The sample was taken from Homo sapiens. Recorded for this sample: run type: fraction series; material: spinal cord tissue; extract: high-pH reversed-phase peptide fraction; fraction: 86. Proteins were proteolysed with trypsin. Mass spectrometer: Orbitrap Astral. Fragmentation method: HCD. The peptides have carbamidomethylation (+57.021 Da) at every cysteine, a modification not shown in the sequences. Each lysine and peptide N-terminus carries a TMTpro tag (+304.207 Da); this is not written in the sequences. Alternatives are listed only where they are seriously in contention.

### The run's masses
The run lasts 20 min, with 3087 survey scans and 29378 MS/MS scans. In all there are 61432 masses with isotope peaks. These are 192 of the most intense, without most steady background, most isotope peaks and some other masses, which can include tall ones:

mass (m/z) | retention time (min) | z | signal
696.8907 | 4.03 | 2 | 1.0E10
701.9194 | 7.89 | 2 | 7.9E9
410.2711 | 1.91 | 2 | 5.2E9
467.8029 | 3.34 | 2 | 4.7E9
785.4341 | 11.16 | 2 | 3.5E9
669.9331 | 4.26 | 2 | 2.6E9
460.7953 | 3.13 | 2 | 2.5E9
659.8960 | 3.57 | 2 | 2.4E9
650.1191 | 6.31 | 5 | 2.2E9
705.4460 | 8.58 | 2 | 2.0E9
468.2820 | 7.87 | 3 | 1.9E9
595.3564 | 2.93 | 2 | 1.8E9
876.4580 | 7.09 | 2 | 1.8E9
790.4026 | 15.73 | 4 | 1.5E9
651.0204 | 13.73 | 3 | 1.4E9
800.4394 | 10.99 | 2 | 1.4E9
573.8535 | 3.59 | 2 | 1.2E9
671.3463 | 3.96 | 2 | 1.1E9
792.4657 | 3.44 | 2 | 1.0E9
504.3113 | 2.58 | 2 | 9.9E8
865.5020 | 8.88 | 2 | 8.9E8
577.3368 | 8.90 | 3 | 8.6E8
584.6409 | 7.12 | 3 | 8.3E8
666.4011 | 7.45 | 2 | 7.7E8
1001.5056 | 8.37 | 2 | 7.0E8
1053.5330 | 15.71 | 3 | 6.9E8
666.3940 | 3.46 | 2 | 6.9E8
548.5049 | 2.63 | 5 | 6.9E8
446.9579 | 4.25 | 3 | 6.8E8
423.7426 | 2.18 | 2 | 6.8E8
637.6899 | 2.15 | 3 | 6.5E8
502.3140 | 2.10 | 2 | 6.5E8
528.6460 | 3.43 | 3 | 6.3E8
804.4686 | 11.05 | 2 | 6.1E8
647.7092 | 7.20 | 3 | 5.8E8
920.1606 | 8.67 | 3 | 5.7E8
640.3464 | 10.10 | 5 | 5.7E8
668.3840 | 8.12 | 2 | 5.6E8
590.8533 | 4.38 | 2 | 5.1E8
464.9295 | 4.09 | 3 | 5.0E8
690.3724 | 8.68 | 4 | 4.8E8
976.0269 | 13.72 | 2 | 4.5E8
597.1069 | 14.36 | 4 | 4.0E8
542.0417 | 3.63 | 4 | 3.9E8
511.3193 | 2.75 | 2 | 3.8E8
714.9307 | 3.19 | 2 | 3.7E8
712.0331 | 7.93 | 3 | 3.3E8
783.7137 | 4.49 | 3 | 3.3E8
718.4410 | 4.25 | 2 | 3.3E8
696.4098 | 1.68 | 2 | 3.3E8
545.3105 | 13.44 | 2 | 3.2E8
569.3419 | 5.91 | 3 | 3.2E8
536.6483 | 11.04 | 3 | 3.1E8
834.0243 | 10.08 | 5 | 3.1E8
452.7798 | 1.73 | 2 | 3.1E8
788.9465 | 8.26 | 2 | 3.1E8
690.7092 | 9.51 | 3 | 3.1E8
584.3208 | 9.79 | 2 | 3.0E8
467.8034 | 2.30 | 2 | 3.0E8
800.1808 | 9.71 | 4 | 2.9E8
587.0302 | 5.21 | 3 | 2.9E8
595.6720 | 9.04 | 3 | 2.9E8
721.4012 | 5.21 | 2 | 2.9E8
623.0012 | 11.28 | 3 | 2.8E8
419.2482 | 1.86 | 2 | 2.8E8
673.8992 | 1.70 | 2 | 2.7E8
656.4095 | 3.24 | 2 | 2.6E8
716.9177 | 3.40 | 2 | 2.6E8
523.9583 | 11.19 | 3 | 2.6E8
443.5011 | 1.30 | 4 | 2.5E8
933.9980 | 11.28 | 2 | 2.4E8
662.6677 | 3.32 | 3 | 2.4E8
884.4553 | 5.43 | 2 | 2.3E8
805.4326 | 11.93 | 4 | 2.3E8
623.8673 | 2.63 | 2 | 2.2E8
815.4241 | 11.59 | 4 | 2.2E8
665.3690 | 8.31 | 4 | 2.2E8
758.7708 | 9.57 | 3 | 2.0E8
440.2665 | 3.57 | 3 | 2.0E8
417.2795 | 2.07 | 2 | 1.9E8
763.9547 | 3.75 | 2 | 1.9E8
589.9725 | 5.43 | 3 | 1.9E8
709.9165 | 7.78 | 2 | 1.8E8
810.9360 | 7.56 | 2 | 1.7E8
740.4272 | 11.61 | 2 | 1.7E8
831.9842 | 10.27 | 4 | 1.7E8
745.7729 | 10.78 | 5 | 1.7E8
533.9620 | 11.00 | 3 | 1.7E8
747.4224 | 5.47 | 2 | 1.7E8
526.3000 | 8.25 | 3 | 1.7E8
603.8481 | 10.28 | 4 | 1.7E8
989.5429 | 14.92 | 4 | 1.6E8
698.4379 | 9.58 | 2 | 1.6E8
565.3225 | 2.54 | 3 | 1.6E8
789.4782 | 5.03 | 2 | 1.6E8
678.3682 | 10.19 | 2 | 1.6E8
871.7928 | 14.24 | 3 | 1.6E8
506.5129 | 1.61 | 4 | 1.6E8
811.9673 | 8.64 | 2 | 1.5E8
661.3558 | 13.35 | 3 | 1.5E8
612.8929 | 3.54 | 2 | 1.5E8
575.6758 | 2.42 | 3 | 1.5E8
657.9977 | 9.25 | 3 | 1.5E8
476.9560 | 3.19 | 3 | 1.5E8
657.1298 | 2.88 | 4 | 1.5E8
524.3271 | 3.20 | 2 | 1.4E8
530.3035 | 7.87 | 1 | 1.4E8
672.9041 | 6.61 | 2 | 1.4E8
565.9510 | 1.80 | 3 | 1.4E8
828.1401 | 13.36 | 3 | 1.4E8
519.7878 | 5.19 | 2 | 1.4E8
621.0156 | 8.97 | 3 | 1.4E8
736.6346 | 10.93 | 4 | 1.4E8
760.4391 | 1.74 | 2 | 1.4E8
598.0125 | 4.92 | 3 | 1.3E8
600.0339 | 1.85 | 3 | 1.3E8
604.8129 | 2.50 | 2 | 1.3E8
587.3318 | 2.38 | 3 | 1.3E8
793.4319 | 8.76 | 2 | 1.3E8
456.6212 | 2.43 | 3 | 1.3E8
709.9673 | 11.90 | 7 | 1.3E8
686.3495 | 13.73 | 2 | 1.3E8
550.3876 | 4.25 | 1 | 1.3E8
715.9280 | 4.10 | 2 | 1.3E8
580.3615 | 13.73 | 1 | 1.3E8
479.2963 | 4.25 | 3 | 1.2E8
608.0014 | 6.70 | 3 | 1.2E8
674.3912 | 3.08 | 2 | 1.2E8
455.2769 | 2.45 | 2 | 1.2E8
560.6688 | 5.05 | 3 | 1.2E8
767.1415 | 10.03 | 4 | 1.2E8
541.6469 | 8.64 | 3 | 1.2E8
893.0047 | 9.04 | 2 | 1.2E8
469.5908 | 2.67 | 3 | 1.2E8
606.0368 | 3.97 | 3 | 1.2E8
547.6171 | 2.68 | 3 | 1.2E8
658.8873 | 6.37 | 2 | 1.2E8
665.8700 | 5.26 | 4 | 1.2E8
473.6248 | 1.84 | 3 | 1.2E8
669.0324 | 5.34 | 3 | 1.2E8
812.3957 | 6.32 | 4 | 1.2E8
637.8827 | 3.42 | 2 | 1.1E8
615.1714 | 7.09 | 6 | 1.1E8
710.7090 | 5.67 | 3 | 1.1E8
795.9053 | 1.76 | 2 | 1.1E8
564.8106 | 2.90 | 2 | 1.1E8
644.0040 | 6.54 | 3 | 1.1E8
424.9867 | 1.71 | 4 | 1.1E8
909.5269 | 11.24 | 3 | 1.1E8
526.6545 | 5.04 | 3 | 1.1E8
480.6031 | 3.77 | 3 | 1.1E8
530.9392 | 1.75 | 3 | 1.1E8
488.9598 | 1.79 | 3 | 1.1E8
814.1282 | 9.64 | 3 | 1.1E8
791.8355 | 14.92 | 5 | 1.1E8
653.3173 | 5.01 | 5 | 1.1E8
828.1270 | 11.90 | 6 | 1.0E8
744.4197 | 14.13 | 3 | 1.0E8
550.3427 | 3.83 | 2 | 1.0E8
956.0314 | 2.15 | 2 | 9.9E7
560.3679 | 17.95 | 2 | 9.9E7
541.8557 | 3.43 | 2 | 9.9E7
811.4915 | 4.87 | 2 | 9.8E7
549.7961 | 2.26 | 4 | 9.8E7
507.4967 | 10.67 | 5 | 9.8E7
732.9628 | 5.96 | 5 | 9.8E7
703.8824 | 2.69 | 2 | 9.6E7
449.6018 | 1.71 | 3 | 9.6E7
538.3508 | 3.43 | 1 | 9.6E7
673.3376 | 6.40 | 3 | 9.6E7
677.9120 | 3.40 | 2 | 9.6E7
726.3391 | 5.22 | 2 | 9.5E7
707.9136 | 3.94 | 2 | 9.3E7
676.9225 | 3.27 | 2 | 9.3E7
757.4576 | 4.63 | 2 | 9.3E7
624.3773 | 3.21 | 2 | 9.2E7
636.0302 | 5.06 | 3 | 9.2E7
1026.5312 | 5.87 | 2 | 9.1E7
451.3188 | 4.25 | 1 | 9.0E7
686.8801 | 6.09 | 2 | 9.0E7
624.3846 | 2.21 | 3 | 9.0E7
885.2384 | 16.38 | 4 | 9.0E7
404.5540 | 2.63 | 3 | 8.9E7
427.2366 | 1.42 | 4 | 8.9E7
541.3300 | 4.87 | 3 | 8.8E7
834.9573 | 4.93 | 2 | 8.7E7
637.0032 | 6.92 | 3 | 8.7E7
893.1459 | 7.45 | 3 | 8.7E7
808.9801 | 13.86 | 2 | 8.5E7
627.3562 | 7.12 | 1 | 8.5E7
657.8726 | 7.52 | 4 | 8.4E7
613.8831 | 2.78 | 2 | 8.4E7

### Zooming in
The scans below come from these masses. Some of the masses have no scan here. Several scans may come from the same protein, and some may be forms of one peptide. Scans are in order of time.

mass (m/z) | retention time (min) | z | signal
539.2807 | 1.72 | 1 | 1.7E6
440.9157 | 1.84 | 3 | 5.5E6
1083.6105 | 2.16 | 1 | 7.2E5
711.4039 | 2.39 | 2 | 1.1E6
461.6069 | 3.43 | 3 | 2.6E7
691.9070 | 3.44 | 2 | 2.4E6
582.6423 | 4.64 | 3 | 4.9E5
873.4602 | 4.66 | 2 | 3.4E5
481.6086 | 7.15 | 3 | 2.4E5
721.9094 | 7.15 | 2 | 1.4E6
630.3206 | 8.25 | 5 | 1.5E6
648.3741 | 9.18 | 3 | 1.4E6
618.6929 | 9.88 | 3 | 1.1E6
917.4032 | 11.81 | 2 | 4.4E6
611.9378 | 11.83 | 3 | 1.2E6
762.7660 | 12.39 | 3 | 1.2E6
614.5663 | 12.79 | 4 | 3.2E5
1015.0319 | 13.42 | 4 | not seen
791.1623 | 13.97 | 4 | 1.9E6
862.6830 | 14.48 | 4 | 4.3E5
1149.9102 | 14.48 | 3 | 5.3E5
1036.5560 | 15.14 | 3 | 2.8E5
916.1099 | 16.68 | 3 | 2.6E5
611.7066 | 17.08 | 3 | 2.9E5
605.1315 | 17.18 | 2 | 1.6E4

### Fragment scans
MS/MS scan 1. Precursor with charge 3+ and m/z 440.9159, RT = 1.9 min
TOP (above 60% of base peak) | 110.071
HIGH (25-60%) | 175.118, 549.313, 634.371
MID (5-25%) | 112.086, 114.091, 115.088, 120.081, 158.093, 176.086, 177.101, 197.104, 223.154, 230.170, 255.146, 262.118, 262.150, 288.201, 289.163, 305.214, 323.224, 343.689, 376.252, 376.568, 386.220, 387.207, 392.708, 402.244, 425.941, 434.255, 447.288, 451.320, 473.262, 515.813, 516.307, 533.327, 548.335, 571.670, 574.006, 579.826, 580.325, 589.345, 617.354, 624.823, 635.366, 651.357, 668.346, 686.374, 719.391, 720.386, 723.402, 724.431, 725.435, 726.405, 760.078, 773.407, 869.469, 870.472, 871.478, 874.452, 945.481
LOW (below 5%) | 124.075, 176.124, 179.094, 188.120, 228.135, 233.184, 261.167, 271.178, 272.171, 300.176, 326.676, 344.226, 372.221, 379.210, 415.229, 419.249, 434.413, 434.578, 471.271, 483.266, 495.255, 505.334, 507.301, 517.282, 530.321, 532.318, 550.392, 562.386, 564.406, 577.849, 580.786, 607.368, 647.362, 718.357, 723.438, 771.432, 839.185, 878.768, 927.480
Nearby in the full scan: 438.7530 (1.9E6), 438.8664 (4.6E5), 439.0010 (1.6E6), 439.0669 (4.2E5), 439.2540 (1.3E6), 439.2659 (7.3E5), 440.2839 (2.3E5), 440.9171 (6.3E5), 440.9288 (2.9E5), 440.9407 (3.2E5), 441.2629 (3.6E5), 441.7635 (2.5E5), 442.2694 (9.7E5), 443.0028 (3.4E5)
Fragment assignments: 175.12 is y1 +R, 288.20 is y2 +I, 402.24 is y3 +N, 549.31 is y4 +F, 686.37 is y5 +H, 343.69 is y5(2+), 773.41 is y6 +S, 387.21 is y6(2+), 874.45 is y7 +T, 945.48 is y8 +A, 376.25 is b1 +A, 447.29 is b2 +A, 548.34 is b3 +T, 635.37 is b4 +S, 517.28 is b7(2+) +HFN, 158.09 is y1-NH3, 271.18 is y2-NH3, 927.48 is y8-H2O, 530.32 is b3-H2O, 617.35 is b4-H2O, 607.37 is a4, 110.07 is imm(H), 112.09 is imm(R-NH3), 120.08 is imm(F), 305.21 is whole tag, 176.12 is y1 13C
Suggested sequence: AATSHFNIR
P(correct): 99%
Protein: N-acetylgalactosamine kinase (GALK2, Q01415)

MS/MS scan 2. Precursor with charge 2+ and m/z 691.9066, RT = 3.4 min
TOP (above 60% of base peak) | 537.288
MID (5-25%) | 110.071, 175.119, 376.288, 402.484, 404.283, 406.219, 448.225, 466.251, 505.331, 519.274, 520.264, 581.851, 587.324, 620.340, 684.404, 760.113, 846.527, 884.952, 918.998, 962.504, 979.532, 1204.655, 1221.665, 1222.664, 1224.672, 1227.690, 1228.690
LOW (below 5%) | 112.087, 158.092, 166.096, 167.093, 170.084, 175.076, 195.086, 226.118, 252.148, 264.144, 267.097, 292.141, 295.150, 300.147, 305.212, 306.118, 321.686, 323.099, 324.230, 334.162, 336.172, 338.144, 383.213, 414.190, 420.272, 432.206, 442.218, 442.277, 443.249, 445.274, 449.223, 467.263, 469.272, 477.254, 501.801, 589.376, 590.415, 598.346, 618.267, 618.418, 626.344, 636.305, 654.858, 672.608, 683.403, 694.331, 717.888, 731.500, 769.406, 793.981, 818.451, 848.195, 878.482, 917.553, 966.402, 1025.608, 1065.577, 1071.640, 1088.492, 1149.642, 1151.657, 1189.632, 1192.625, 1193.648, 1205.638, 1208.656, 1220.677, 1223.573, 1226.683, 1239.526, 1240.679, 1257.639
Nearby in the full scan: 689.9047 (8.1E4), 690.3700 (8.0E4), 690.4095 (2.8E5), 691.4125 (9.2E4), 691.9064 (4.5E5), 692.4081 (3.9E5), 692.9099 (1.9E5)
Fragment assignments: 175.12 is y1 +R, 466.25 is y4 +PGH, 537.29 is y5 +A, 878.48 is y8 +IID, 979.53 is y9 +T, 404.28 is b1 +V, 505.33 is b2 +T, 618.42 is b3 +I, 731.50 is b4 +I, 846.53 is b5 +D, 917.55 is b6 +A, 1071.64 is b8 +PG, 158.09 is y1-NH3, 295.15 is y2-NH3, 449.22 is y4-NH3, 520.26 is y5-NH3, 962.50 is y9-NH3, 376.29 is a1, 590.42 is a3, 683.40 is precursor-NH3(2+), 167.09 is internal-GH-CO, 195.09 is internal-GH, 226.12 is internal-APG, 292.14 is internal-PGH, 443.25 is internal-TIID, 110.07 is imm(H), 112.09 is imm(R-NH3), 305.21 is whole tag
Suggested sequence: VTIIDAPGHR
P(correct): 99%
Protein: Elongation factor 1-alpha 1 (EEF1A1, P68104) (or a close relative)

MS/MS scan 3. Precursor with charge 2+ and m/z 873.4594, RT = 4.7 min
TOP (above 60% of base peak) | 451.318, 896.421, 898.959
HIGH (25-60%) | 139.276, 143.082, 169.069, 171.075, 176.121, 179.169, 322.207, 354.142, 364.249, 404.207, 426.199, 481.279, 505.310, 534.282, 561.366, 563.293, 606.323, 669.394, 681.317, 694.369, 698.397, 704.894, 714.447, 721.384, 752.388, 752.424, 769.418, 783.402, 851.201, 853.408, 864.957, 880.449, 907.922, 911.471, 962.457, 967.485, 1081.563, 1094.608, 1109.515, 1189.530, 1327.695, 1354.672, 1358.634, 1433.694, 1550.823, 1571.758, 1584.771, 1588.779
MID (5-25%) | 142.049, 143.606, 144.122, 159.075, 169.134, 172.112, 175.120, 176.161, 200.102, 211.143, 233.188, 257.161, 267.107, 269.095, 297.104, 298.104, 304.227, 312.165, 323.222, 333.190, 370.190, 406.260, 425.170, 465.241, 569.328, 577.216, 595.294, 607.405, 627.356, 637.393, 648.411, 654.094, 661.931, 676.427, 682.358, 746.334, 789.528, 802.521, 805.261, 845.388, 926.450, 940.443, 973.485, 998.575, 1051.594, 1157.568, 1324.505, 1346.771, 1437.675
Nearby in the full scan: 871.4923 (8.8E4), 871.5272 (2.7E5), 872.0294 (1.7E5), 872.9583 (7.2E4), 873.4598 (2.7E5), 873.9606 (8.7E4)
Fragment assignments: 451.32 is y1 +K, 637.39 is y2 +W, 752.42 is y3 +D, 1081.56 is y6 +SQN, 1354.67 is y8 +CL, 752.39 is b4, 880.45 is b5 +Q, 1109.52 is b7 +ND, 364.25 is a1
Suggested sequence: SCLSQNDWK
P(correct): 85%
Protein: DCN1-like protein 1 (DCUN1D1, Q96GG9)

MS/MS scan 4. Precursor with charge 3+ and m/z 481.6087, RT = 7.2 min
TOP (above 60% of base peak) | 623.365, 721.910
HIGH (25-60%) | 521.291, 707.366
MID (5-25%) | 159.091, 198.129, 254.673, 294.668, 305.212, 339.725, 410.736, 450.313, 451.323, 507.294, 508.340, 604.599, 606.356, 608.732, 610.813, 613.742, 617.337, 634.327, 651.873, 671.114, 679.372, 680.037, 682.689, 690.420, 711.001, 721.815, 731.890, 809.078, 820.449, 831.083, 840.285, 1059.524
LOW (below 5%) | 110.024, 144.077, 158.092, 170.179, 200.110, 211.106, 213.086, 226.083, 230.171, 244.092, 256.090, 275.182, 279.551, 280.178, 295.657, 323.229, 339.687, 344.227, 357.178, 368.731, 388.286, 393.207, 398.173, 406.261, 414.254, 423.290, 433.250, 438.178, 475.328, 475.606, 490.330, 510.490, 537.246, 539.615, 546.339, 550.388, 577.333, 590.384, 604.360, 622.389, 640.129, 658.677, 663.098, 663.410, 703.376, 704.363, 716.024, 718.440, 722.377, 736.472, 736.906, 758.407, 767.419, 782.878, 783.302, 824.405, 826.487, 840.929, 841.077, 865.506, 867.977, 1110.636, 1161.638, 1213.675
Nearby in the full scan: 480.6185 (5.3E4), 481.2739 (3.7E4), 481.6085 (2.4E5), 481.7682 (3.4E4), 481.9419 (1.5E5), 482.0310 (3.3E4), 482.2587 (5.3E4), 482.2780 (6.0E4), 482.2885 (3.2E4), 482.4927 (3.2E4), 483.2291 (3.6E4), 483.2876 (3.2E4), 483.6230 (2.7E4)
Fragment assignments: 451.32 is y1 +K, 508.34 is y2 +G, 254.67 is y2(2+), 623.37 is y3 +D, 368.73 is y4(2+) +L, 406.26 is b1 +T, 521.29 is b2 +D, 707.37 is b3 +W, 820.45 is b4 +L, 490.33 is y2-H2O, 718.44 is y4-H2O, 679.37 is a3, 475.61 is precursor-H2O(3+), 721.91 is precursor(2+), 159.09 is imm(W), 305.21 is whole tag
Suggested sequence: TDWLDGK
P(correct): 99%
Protein: Peptidyl-prolyl cis-trans isomerase E (PPIE, Q9UNP9) (or a close relative)

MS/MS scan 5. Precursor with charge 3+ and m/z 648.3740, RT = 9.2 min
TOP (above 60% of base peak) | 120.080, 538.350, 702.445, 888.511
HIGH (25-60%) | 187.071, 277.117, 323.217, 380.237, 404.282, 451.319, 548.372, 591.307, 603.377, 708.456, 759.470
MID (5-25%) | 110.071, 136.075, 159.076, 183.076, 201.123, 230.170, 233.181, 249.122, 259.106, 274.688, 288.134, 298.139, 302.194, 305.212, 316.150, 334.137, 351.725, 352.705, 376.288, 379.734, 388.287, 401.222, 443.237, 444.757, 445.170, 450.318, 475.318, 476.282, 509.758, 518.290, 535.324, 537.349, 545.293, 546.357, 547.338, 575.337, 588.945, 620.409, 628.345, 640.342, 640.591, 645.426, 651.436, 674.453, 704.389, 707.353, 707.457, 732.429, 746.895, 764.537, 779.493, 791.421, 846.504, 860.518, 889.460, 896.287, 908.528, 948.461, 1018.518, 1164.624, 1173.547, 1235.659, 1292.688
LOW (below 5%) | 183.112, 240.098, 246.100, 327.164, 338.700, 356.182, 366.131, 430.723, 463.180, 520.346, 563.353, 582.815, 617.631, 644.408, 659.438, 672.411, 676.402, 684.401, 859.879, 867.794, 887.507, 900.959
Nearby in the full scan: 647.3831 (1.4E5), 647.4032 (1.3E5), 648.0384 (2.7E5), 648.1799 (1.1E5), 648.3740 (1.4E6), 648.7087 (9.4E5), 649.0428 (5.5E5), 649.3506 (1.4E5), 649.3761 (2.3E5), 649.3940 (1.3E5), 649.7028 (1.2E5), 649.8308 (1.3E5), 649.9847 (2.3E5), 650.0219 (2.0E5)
Fragment assignments: 451.32 is y1 +K, 538.35 is y2 +S, 651.44 is y3 +I, 708.46 is y4 +G, 779.49 is y5 +A, 908.53 is y6 +E, 404.28 is b1 +V, 475.32 is b2 +A, 546.36 is b3 +A, 603.38 is b4 +G, 702.45 is b5 +V, 759.47 is b6 +G, 888.51 is b7 +E, 1164.62 is b9 +FE, 1235.66 is b10 +A, 1292.69 is b11 +G, 520.35 is y2-H2O, 376.29 is a1, 674.45 is a5, 860.52 is a7, 159.08 is internal-GE-CO, 183.11 is internal-IS-H2O, 187.07 is internal-GE, 201.12 is internal-IS, 249.12 is internal-EF-CO, 259.11 is internal-EF-H2O, 277.12 is internal-EF, 334.14 is internal-GEF, 463.18 is internal-GEFE, 120.08 is imm(F), 305.21 is whole tag
Suggested sequence: VAAGVGEFEAGISK
P(correct): 99%
Protein: Elongation factor 1-alpha 1 (EEF1A1, P68104) (or a close relative)

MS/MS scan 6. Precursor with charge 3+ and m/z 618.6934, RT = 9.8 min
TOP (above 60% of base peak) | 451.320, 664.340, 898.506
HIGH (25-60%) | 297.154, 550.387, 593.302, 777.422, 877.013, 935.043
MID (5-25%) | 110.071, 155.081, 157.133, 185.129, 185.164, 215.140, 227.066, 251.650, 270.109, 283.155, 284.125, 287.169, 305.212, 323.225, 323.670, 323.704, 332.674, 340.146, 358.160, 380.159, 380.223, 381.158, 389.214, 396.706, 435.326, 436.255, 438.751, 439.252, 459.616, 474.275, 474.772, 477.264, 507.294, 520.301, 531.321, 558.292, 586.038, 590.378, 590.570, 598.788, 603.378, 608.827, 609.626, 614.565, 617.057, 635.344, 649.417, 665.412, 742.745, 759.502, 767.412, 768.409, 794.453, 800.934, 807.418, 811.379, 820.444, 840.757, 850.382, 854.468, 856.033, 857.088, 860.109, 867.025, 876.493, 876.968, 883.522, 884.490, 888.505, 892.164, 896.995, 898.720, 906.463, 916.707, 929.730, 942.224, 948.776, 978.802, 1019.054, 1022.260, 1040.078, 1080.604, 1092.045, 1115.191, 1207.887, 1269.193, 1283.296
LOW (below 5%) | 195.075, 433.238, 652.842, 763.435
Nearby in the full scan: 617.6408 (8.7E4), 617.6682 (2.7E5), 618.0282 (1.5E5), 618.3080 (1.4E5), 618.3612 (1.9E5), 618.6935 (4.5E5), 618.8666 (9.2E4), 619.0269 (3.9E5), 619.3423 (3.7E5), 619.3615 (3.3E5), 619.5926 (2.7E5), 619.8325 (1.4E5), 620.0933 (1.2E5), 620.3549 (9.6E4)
Fragment assignments: 451.32 is y1 +K, 550.39 is y2 +V, 665.41 is y3 +D, 794.45 is y4 +E, 593.30 is b2 +QC, 664.34 is b3 +A, 777.42 is b4 +L, 876.49 is b5 +V, 389.21 is y4-NH3(2+), 358.16 is internal-LED, 305.21 is whole tag
Suggested sequence: QCALVALEDVK
P(correct): 99%
Protein: 6-phosphofructo-2-kinase/fructose-2,6-bisphosphatase 2 (PFKFB2, O60825)

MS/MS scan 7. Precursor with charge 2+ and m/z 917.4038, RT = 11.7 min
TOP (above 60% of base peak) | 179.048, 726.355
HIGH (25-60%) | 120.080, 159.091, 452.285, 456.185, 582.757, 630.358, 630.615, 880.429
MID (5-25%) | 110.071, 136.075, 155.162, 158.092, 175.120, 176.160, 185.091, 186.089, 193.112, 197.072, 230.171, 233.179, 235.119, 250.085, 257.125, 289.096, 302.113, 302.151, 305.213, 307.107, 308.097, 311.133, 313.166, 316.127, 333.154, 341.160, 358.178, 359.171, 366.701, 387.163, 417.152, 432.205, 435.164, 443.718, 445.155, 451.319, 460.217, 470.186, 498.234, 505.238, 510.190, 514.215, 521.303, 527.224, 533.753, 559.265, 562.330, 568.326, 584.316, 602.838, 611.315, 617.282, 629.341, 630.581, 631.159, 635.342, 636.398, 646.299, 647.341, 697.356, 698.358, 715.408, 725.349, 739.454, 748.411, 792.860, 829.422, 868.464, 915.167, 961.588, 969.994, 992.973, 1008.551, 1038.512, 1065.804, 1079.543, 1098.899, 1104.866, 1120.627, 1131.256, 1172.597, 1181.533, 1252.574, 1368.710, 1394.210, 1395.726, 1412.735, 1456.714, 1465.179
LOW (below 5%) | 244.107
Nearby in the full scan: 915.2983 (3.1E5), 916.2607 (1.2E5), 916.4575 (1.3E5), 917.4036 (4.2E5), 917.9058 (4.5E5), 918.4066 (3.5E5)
Fragment assignments: 179.05 is y1 +C, 250.09 is y2 +A, 307.11 is y3 +G, 435.16 is y4 +Q, 452.29 is b1 +F, 726.36 is b3 +CN, 880.43 is b5 +PG, 1181.53 is b7 +WD, 1252.57 is b8 +A, 289.10 is y3-H2O, 417.15 is y4-H2O, 584.32 is a2, 698.36 is a3, 257.13 is internal-QGA, 333.15 is internal-FQG, 341.16 is internal-PGW, 456.19 is internal-PGWD, 527.22 is internal-PGWDA, 120.08 is imm(F), 159.09 is imm(W), 305.21 is whole tag
Suggested sequence: FCNPGWDAFQGAC
P(correct): 99%
Protein: Brevican core protein (BCAN, Q96GW7)

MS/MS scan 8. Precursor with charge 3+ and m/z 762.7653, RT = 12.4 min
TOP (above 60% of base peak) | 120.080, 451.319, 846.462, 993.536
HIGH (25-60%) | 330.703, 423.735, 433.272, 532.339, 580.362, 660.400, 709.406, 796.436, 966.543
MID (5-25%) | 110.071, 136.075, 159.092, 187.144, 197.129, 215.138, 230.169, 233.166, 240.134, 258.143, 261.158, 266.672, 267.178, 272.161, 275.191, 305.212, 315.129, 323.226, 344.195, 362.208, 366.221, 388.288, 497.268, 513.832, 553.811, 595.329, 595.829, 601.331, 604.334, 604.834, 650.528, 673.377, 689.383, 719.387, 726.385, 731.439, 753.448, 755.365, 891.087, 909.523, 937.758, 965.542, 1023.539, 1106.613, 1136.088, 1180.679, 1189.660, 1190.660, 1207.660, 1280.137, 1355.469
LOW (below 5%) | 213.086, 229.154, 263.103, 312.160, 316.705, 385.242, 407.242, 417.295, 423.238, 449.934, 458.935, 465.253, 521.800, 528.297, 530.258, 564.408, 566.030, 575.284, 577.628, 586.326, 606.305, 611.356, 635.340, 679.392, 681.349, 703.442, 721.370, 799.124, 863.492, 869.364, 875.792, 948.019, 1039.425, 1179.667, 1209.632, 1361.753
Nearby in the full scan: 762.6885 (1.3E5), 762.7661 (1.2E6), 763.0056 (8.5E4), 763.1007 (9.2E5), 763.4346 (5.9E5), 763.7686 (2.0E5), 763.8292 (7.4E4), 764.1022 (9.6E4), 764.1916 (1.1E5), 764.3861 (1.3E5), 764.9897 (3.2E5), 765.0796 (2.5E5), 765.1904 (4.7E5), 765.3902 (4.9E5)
Fragment assignments: 451.32 is y1 +K, 580.36 is y2 +E, 709.41 is y3 +E, 796.44 is y4 +S, 909.52 is y5 +L, 966.54 is y6 +G, 1180.68 is y8 +TL, 433.27 is b1 +Q, 532.34 is b2 +V, 660.40 is b3 +Q, 731.44 is b4 +A, 846.46 is b5 +D, 993.54 is b6 +F, 1106.61 is b7 +I, 1207.66 is b8 +T, 1189.66 is b8-H2O, 703.44 is a4, 965.54 is a6, 1179.67 is a8, 187.14 is internal-IT-CO, 197.13 is internal-IT-H2O, 215.14 is internal-IT, 233.17 is internal-FI-CO, 240.13 is internal-GLS-H2O, 258.14 is internal-GLS, 261.16 is internal-FI, 263.10 is internal-DF, 272.16 is internal-TLG, 315.13 is internal-QAD, 344.20 is internal-FIT-H2O, 362.21 is internal-FIT, 385.24 is internal-ITLG, 120.08 is imm(F), 305.21 is whole tag, 1190.66 is b8-H2O 13C
Suggested sequence: QVQADFITLGLSEEK
P(correct): 99%
Protein: COMM domain-containing protein 7 (COMMD7, Q86VX2)

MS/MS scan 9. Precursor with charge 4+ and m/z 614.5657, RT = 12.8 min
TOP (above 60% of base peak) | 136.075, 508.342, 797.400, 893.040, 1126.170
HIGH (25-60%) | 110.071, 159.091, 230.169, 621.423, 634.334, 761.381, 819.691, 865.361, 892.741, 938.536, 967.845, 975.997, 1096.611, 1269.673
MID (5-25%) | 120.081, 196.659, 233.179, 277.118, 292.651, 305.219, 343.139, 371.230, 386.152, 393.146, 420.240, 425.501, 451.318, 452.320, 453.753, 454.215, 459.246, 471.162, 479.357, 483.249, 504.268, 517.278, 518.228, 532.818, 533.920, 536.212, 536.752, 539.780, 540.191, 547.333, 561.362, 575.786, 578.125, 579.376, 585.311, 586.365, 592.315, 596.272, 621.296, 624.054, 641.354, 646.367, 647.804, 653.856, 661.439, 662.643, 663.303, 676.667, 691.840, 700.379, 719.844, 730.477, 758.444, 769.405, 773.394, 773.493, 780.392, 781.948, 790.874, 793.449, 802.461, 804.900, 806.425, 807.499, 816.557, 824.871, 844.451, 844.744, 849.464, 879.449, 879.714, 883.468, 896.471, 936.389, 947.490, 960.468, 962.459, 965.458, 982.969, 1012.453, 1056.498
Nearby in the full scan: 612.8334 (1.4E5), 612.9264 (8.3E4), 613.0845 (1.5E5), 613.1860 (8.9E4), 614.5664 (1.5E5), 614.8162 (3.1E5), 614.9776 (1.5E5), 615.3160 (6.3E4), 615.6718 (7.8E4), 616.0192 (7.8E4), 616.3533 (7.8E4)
Fragment assignments: 451.32 is y1 +K, 508.34 is y2 +G, 621.42 is y3 +L, 807.50 is y4 +W, 700.38 is y9(2+), 780.39 is y10(2+) +C, 420.24 is b1 +D, 634.33 is b3 +VD, 797.40 is b4 +Y, 896.47 is b5 +V, 1056.50 is b6 +C, 960.47 is y13-NH3(2+), 769.41 is a4, 136.08 is imm(Y), 159.09 is imm(W)
Suggested sequence: DVDYVCISDNYWLGK
P(correct): 99%
Protein: Cytosolic non-specific dipeptidase (CNDP2, Q96KP4)

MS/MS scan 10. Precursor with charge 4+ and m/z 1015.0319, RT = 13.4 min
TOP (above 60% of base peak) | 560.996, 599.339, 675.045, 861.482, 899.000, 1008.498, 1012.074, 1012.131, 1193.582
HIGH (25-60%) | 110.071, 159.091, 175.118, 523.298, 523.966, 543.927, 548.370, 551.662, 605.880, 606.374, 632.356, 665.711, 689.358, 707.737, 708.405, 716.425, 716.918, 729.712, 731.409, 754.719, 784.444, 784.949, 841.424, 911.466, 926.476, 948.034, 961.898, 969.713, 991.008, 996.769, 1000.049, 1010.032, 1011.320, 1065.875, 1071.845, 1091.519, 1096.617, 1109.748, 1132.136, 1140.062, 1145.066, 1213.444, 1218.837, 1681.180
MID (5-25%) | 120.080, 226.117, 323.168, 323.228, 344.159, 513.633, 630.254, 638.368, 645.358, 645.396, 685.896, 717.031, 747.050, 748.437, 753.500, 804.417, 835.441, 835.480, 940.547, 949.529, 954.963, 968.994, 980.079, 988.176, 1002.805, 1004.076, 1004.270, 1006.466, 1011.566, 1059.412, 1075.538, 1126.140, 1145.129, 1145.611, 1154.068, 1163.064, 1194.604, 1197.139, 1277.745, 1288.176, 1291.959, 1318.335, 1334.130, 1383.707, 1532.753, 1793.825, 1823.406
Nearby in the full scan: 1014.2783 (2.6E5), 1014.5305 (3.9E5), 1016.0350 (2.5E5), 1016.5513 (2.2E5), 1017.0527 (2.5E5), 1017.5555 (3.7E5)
Fragment assignments: nothing assigned
Suggested sequence: unknown

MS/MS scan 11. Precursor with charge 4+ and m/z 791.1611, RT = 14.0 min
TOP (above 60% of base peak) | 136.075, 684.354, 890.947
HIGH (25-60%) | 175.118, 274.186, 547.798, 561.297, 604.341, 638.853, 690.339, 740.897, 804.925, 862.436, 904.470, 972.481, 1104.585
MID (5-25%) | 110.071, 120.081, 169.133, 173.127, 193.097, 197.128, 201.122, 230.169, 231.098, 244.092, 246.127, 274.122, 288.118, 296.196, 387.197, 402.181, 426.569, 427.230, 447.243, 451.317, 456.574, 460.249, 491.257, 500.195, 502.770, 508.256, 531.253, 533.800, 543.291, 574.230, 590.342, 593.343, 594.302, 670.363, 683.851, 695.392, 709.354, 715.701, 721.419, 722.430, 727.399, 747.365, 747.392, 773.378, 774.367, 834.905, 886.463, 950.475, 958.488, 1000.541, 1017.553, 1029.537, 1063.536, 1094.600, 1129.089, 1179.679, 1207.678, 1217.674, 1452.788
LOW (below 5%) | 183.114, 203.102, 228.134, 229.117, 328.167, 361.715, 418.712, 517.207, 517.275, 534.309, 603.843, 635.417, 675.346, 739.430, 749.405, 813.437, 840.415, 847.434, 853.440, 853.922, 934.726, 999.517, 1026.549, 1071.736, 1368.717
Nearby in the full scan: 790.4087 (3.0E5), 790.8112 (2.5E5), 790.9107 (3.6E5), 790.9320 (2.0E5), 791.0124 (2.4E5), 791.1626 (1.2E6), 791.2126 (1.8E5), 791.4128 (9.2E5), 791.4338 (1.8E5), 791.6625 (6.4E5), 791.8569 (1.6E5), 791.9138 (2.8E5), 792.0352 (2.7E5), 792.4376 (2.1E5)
Fragment assignments: 175.12 is y1 +R, 274.19 is y2 +V, 460.25 is y4 +GE, 561.30 is y5 +T, 690.34 is y6 +E, 904.47 is y8 +LT, 1017.55 is y9 +L, 1104.59 is y10 +S, 1217.67 is y11 +L, 853.44 is b4, 427.23 is b4(2+), 491.26 is b5(2+) +Q, 547.80 is b6(2+) +L, 1207.68 is b7 +I, 604.34 is b7(2+), 684.35 is b8(2+) +C, 740.90 is b9(2+) +I, 804.93 is b10(2+) +Q, 862.44 is b11(2+) +D, 890.95 is b12(2+) +G, 972.48 is b13(2+) +Y, 1129.09 is b16(2+) +LSL, 543.29 is y5-H2O, 773.38 is y7-H2O, 774.37 is y7-NH3, 886.46 is y8-H2O, 418.71 is b4-NH3(2+), 675.35 is b8-H2O(2+), 853.92 is b11-NH3(2+), 1063.54 is b15-H2O(2+), 1179.68 is a7, 173.13 is internal-LS-CO, 183.11 is internal-LS-H2O, 201.12 is internal-LS, 203.10 is internal-TE-CO, 229.12 is internal-EV, 231.10 is internal-TE, 244.09 is internal-QD, 246.13 is internal-IC-CO, 274.12 is internal-IC, 288.12 is internal-ETG, 402.18 is internal-CIQ, 517.21 is internal-CIQD, 136.08 is imm(Y)
Suggested sequence: RNDYQLICIQDGYLSLLTETGEVR selected as M+1
P(correct): 99%
Protein: Eukaryotic translation initiation factor 5A-2 (EIF5A2, Q9GZV4)

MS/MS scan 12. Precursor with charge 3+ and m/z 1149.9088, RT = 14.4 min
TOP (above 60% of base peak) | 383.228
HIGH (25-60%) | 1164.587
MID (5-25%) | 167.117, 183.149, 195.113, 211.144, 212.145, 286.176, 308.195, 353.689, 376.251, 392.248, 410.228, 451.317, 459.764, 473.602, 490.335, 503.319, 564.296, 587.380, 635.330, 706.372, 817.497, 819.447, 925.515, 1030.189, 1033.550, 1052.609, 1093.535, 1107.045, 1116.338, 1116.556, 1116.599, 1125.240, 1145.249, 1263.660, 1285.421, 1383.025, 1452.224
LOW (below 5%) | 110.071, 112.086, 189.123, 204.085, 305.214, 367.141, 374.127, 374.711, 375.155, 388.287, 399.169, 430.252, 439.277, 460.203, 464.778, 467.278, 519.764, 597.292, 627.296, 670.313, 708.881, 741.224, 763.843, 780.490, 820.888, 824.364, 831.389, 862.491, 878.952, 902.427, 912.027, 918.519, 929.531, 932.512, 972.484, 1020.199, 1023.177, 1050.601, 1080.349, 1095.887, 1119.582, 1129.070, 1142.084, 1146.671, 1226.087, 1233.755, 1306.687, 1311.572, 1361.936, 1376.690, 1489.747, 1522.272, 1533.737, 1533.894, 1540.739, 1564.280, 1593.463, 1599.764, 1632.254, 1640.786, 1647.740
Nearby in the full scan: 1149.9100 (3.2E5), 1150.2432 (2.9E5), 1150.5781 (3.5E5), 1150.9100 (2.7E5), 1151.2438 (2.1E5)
Fragment assignments: 189.12 is y2 +LG, 286.18 is y3 +P, 383.23 is y4 +P, 392.25 is b1 +S, 564.30 is b3 +GD, 635.33 is b4 +A, 706.37 is b5 +A, 819.45 is b6 +I, 918.52 is b7 +V, 1033.55 is b8 +D, 1164.59 is b9 +M, 1263.66 is b10 +V, 925.52 is b13(2+) +PGK, 1119.58 is b16(2+) +PMC, 308.20 is internal-PPL, 587.38 is internal-PGK, 305.21 is whole tag
Suggested sequence: SGDAAIVDMVPGKPMCVESFSDYPPLG
P(correct): 99%
Protein: Elongation factor 1-alpha 1 (EEF1A1, P68104) (or a close relative)

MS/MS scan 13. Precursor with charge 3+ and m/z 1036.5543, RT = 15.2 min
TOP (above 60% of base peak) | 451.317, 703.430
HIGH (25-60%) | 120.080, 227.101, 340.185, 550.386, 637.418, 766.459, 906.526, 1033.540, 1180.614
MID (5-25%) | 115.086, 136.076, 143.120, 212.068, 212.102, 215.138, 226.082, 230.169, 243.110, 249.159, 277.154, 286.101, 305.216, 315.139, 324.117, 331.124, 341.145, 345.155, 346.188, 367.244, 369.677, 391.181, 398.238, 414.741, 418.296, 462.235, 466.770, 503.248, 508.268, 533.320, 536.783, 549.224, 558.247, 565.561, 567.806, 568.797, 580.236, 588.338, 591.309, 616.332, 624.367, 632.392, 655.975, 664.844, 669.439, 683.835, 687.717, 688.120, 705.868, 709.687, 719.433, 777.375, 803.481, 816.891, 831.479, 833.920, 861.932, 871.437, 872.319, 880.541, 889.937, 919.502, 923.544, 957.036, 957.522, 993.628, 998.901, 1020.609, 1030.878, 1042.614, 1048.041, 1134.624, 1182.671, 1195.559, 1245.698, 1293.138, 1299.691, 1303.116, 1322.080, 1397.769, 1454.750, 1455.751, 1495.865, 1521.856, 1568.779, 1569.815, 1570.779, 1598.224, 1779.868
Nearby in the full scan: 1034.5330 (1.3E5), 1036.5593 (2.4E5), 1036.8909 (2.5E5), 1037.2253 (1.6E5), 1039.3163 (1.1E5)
Fragment assignments: 451.32 is y1 +K, 550.39 is y2 +V, 637.42 is y3 +S, 766.46 is y4 +E, 418.30 is b1 +L, 533.32 is b2 +D, 632.39 is b3 +V, 703.43 is b4 +A, 919.50 is b6 +TD, 1033.54 is b7 +N, 1180.61 is b8 +F, 1455.75 is b10 +FQ, 1570.78 is b11 +N[Deamidated], 1030.88 is precursor-NH3(3+), 227.10 is internal-PE, 249.16 is internal-LY-CO, 277.15 is internal-LY, 331.12 is internal-TDN, 340.19 is internal-PEL, 341.15 is internal-QN[Deamidated]P, 503.25 is internal-PELY, 616.33 is internal-PELYI, 120.08 is imm(F), 136.08 is imm(Y), 305.22 is whole tag
Suggested sequence: LDVATDNFFQN[Deamidated]PELYIRESVK
P(correct): 55%
Lower-ranked matches: LDVATDNFFQ[Deamidated]NPELYIRESVK (25%); LDVATDNFFQNPELYIRESVK selected as M+1 (5%)
A deamidated peptide is hard to tell from a heavier isotope of the unmodified one.
Protein: DCN1-like protein 1 (DCUN1D1, Q96GG9)

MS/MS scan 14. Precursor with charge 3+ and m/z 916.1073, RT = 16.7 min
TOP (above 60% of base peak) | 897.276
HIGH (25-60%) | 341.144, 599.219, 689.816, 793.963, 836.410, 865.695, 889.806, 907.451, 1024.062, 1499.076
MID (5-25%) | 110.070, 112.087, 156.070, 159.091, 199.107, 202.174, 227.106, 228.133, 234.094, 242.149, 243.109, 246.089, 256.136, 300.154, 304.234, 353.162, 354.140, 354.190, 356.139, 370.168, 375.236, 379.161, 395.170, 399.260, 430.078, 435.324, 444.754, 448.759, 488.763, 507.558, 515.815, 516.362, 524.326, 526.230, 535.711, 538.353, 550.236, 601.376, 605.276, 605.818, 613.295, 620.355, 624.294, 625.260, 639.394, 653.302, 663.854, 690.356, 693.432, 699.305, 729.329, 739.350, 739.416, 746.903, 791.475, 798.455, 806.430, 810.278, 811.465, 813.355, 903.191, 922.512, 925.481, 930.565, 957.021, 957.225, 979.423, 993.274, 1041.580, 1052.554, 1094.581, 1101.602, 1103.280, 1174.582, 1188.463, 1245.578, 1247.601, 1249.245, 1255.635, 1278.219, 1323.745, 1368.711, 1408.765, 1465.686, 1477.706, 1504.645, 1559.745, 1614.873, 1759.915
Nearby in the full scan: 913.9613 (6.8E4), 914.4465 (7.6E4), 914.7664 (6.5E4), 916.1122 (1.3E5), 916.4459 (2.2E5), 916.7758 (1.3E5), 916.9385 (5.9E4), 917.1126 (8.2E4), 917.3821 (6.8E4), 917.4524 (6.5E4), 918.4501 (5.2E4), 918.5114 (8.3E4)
Fragment assignments: 243.11 is y2 +SH, 729.33 is y6, 1368.71 is y12, 836.41 is b4, 907.45 is b5 +A, 1247.60 is b8 +PEN, 1477.71 is b10 +MV, 353.16 is y3-H2O, 354.14 is y3-NH3, 599.22 is y5-NH3, 110.07 is imm(H)
Suggested sequence: ICEEAPENMVQLLGELMNQSH
P(correct): 80%
Protein: N-acetylgalactosamine kinase (GALK2, Q01415), if the peptide is right

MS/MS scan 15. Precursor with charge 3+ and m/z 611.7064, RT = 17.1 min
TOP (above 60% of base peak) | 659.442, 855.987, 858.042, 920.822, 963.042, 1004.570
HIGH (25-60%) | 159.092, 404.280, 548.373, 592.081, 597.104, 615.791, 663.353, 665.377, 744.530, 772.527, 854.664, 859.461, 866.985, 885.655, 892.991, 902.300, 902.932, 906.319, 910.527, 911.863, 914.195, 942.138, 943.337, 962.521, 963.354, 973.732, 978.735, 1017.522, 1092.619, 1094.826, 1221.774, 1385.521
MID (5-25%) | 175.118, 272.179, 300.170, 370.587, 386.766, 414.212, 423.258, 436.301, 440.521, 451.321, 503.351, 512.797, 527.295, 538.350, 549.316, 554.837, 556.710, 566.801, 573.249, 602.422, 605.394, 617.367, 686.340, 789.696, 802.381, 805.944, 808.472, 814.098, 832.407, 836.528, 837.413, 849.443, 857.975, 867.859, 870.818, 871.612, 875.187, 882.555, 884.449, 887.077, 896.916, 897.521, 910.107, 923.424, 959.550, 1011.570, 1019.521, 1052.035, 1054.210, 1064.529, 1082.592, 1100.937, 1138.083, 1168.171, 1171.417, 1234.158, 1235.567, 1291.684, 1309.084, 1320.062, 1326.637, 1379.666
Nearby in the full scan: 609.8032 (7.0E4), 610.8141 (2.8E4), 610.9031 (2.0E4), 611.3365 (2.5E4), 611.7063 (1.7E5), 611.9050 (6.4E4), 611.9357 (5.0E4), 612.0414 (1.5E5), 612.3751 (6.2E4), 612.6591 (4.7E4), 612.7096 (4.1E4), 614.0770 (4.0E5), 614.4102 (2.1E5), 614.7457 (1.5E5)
Fragment assignments: 175.12 is y1 +R, 549.32 is y4 +IFN, 663.35 is y5 +N, 849.44 is y6 +W, 962.52 is y7 +L, 404.28 is b1 +V, 503.35 is b2 +V, 602.42 is b3 +V, 659.44 is b4 +G, 772.53 is b5 +I, 832.41 is y6-NH3, 744.53 is a5, 159.09 is imm(W)
Suggested sequence: VVVGIVLWNIFNR
P(correct): 90%
Protein: Apoptosis-inducing factor 1, mitochondrial (AIFM1, O95831)

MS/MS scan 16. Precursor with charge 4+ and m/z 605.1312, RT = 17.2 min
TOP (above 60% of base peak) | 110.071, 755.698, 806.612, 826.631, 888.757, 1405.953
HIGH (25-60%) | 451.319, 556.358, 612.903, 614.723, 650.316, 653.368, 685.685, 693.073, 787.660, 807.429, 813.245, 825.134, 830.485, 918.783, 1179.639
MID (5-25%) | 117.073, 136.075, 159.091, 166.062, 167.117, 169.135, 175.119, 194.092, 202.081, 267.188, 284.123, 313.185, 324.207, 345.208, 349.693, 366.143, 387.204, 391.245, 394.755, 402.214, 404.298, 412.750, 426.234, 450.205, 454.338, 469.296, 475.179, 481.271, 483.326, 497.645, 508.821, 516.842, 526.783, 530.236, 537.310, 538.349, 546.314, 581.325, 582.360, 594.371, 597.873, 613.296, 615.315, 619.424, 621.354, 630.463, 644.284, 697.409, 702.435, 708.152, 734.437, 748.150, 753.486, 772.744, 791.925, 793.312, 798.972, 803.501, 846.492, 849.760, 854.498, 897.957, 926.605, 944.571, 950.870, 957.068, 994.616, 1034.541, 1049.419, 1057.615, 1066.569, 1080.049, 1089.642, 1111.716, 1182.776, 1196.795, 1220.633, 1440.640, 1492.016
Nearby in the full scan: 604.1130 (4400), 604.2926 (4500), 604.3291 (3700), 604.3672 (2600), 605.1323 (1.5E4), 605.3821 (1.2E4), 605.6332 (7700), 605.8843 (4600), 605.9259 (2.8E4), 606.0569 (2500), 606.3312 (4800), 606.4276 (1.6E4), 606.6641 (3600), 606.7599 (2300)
Fragment assignments: nothing assigned
Suggested sequence: unidentified

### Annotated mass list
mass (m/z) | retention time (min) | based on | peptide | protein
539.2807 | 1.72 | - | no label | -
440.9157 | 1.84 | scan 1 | AATSHFNIR | GALK2
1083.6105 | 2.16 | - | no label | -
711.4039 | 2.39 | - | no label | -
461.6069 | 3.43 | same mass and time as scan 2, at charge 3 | VTIIDAPGHR | EEF1A1 (or a close relative)
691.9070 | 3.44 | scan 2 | VTIIDAPGHR | EEF1A1 (or a close relative)
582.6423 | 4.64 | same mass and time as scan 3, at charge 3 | SCLSQNDWK | DCUN1D1
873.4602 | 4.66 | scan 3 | SCLSQNDWK | DCUN1D1
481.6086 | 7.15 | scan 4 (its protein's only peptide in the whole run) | TDWLDGK | PPIE (or a close relative) (rests on one peptide)
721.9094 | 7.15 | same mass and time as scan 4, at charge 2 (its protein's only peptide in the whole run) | TDWLDGK | PPIE (or a close relative) (rests on one peptide)
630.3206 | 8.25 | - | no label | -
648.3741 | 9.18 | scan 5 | VAAGVGEFEAGISK | EEF1A1 (or a close relative)
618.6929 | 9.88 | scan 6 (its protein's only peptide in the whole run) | QCALVALEDVK | PFKFB2 (rests on one peptide)
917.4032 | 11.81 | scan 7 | FCNPGWDAFQGAC | BCAN
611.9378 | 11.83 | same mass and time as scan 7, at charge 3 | FCNPGWDAFQGAC | BCAN
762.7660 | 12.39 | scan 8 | QVQADFITLGLSEEK | COMMD7
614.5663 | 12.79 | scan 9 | DVDYVCISDNYWLGK | CNDP2
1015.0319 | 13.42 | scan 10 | no label | -
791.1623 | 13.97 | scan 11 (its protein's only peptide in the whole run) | RNDYQLICIQDGYLSLLTETGEVR selected as M+1 | EIF5A2 (rests on one peptide)
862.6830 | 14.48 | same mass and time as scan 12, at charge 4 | SGDAAIVDMVPGKPMCVESFSDYPPLG | EEF1A1 (or a close relative)
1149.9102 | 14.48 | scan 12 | SGDAAIVDMVPGKPMCVESFSDYPPLG | EEF1A1 (or a close relative)
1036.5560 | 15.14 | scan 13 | LDVATDNFFQN[Deamidated]PELYIRESVK (uncertain) | DCUN1D1
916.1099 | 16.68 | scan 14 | ICEEAPENMVQLLGELMNQSH (uncertain) | GALK2, if the peptide is right
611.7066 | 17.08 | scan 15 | VVVGIVLWNIFNR | AIFM1
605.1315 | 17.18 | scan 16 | no label | -

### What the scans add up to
- Scans 2, 5 and 12: 3 peptides of Elongation factor 1-alpha 1 (EEF1A1, P68104). These scans cover residues 87-96, 116-129 and 396-422 of its 462 residues. Each could also come from a close relative.
- Scans 3 and 13: 2 peptides of DCN1-like protein 1 (DCUN1D1, Q96GG9). These scans cover residues 28-57 of its 259 residues.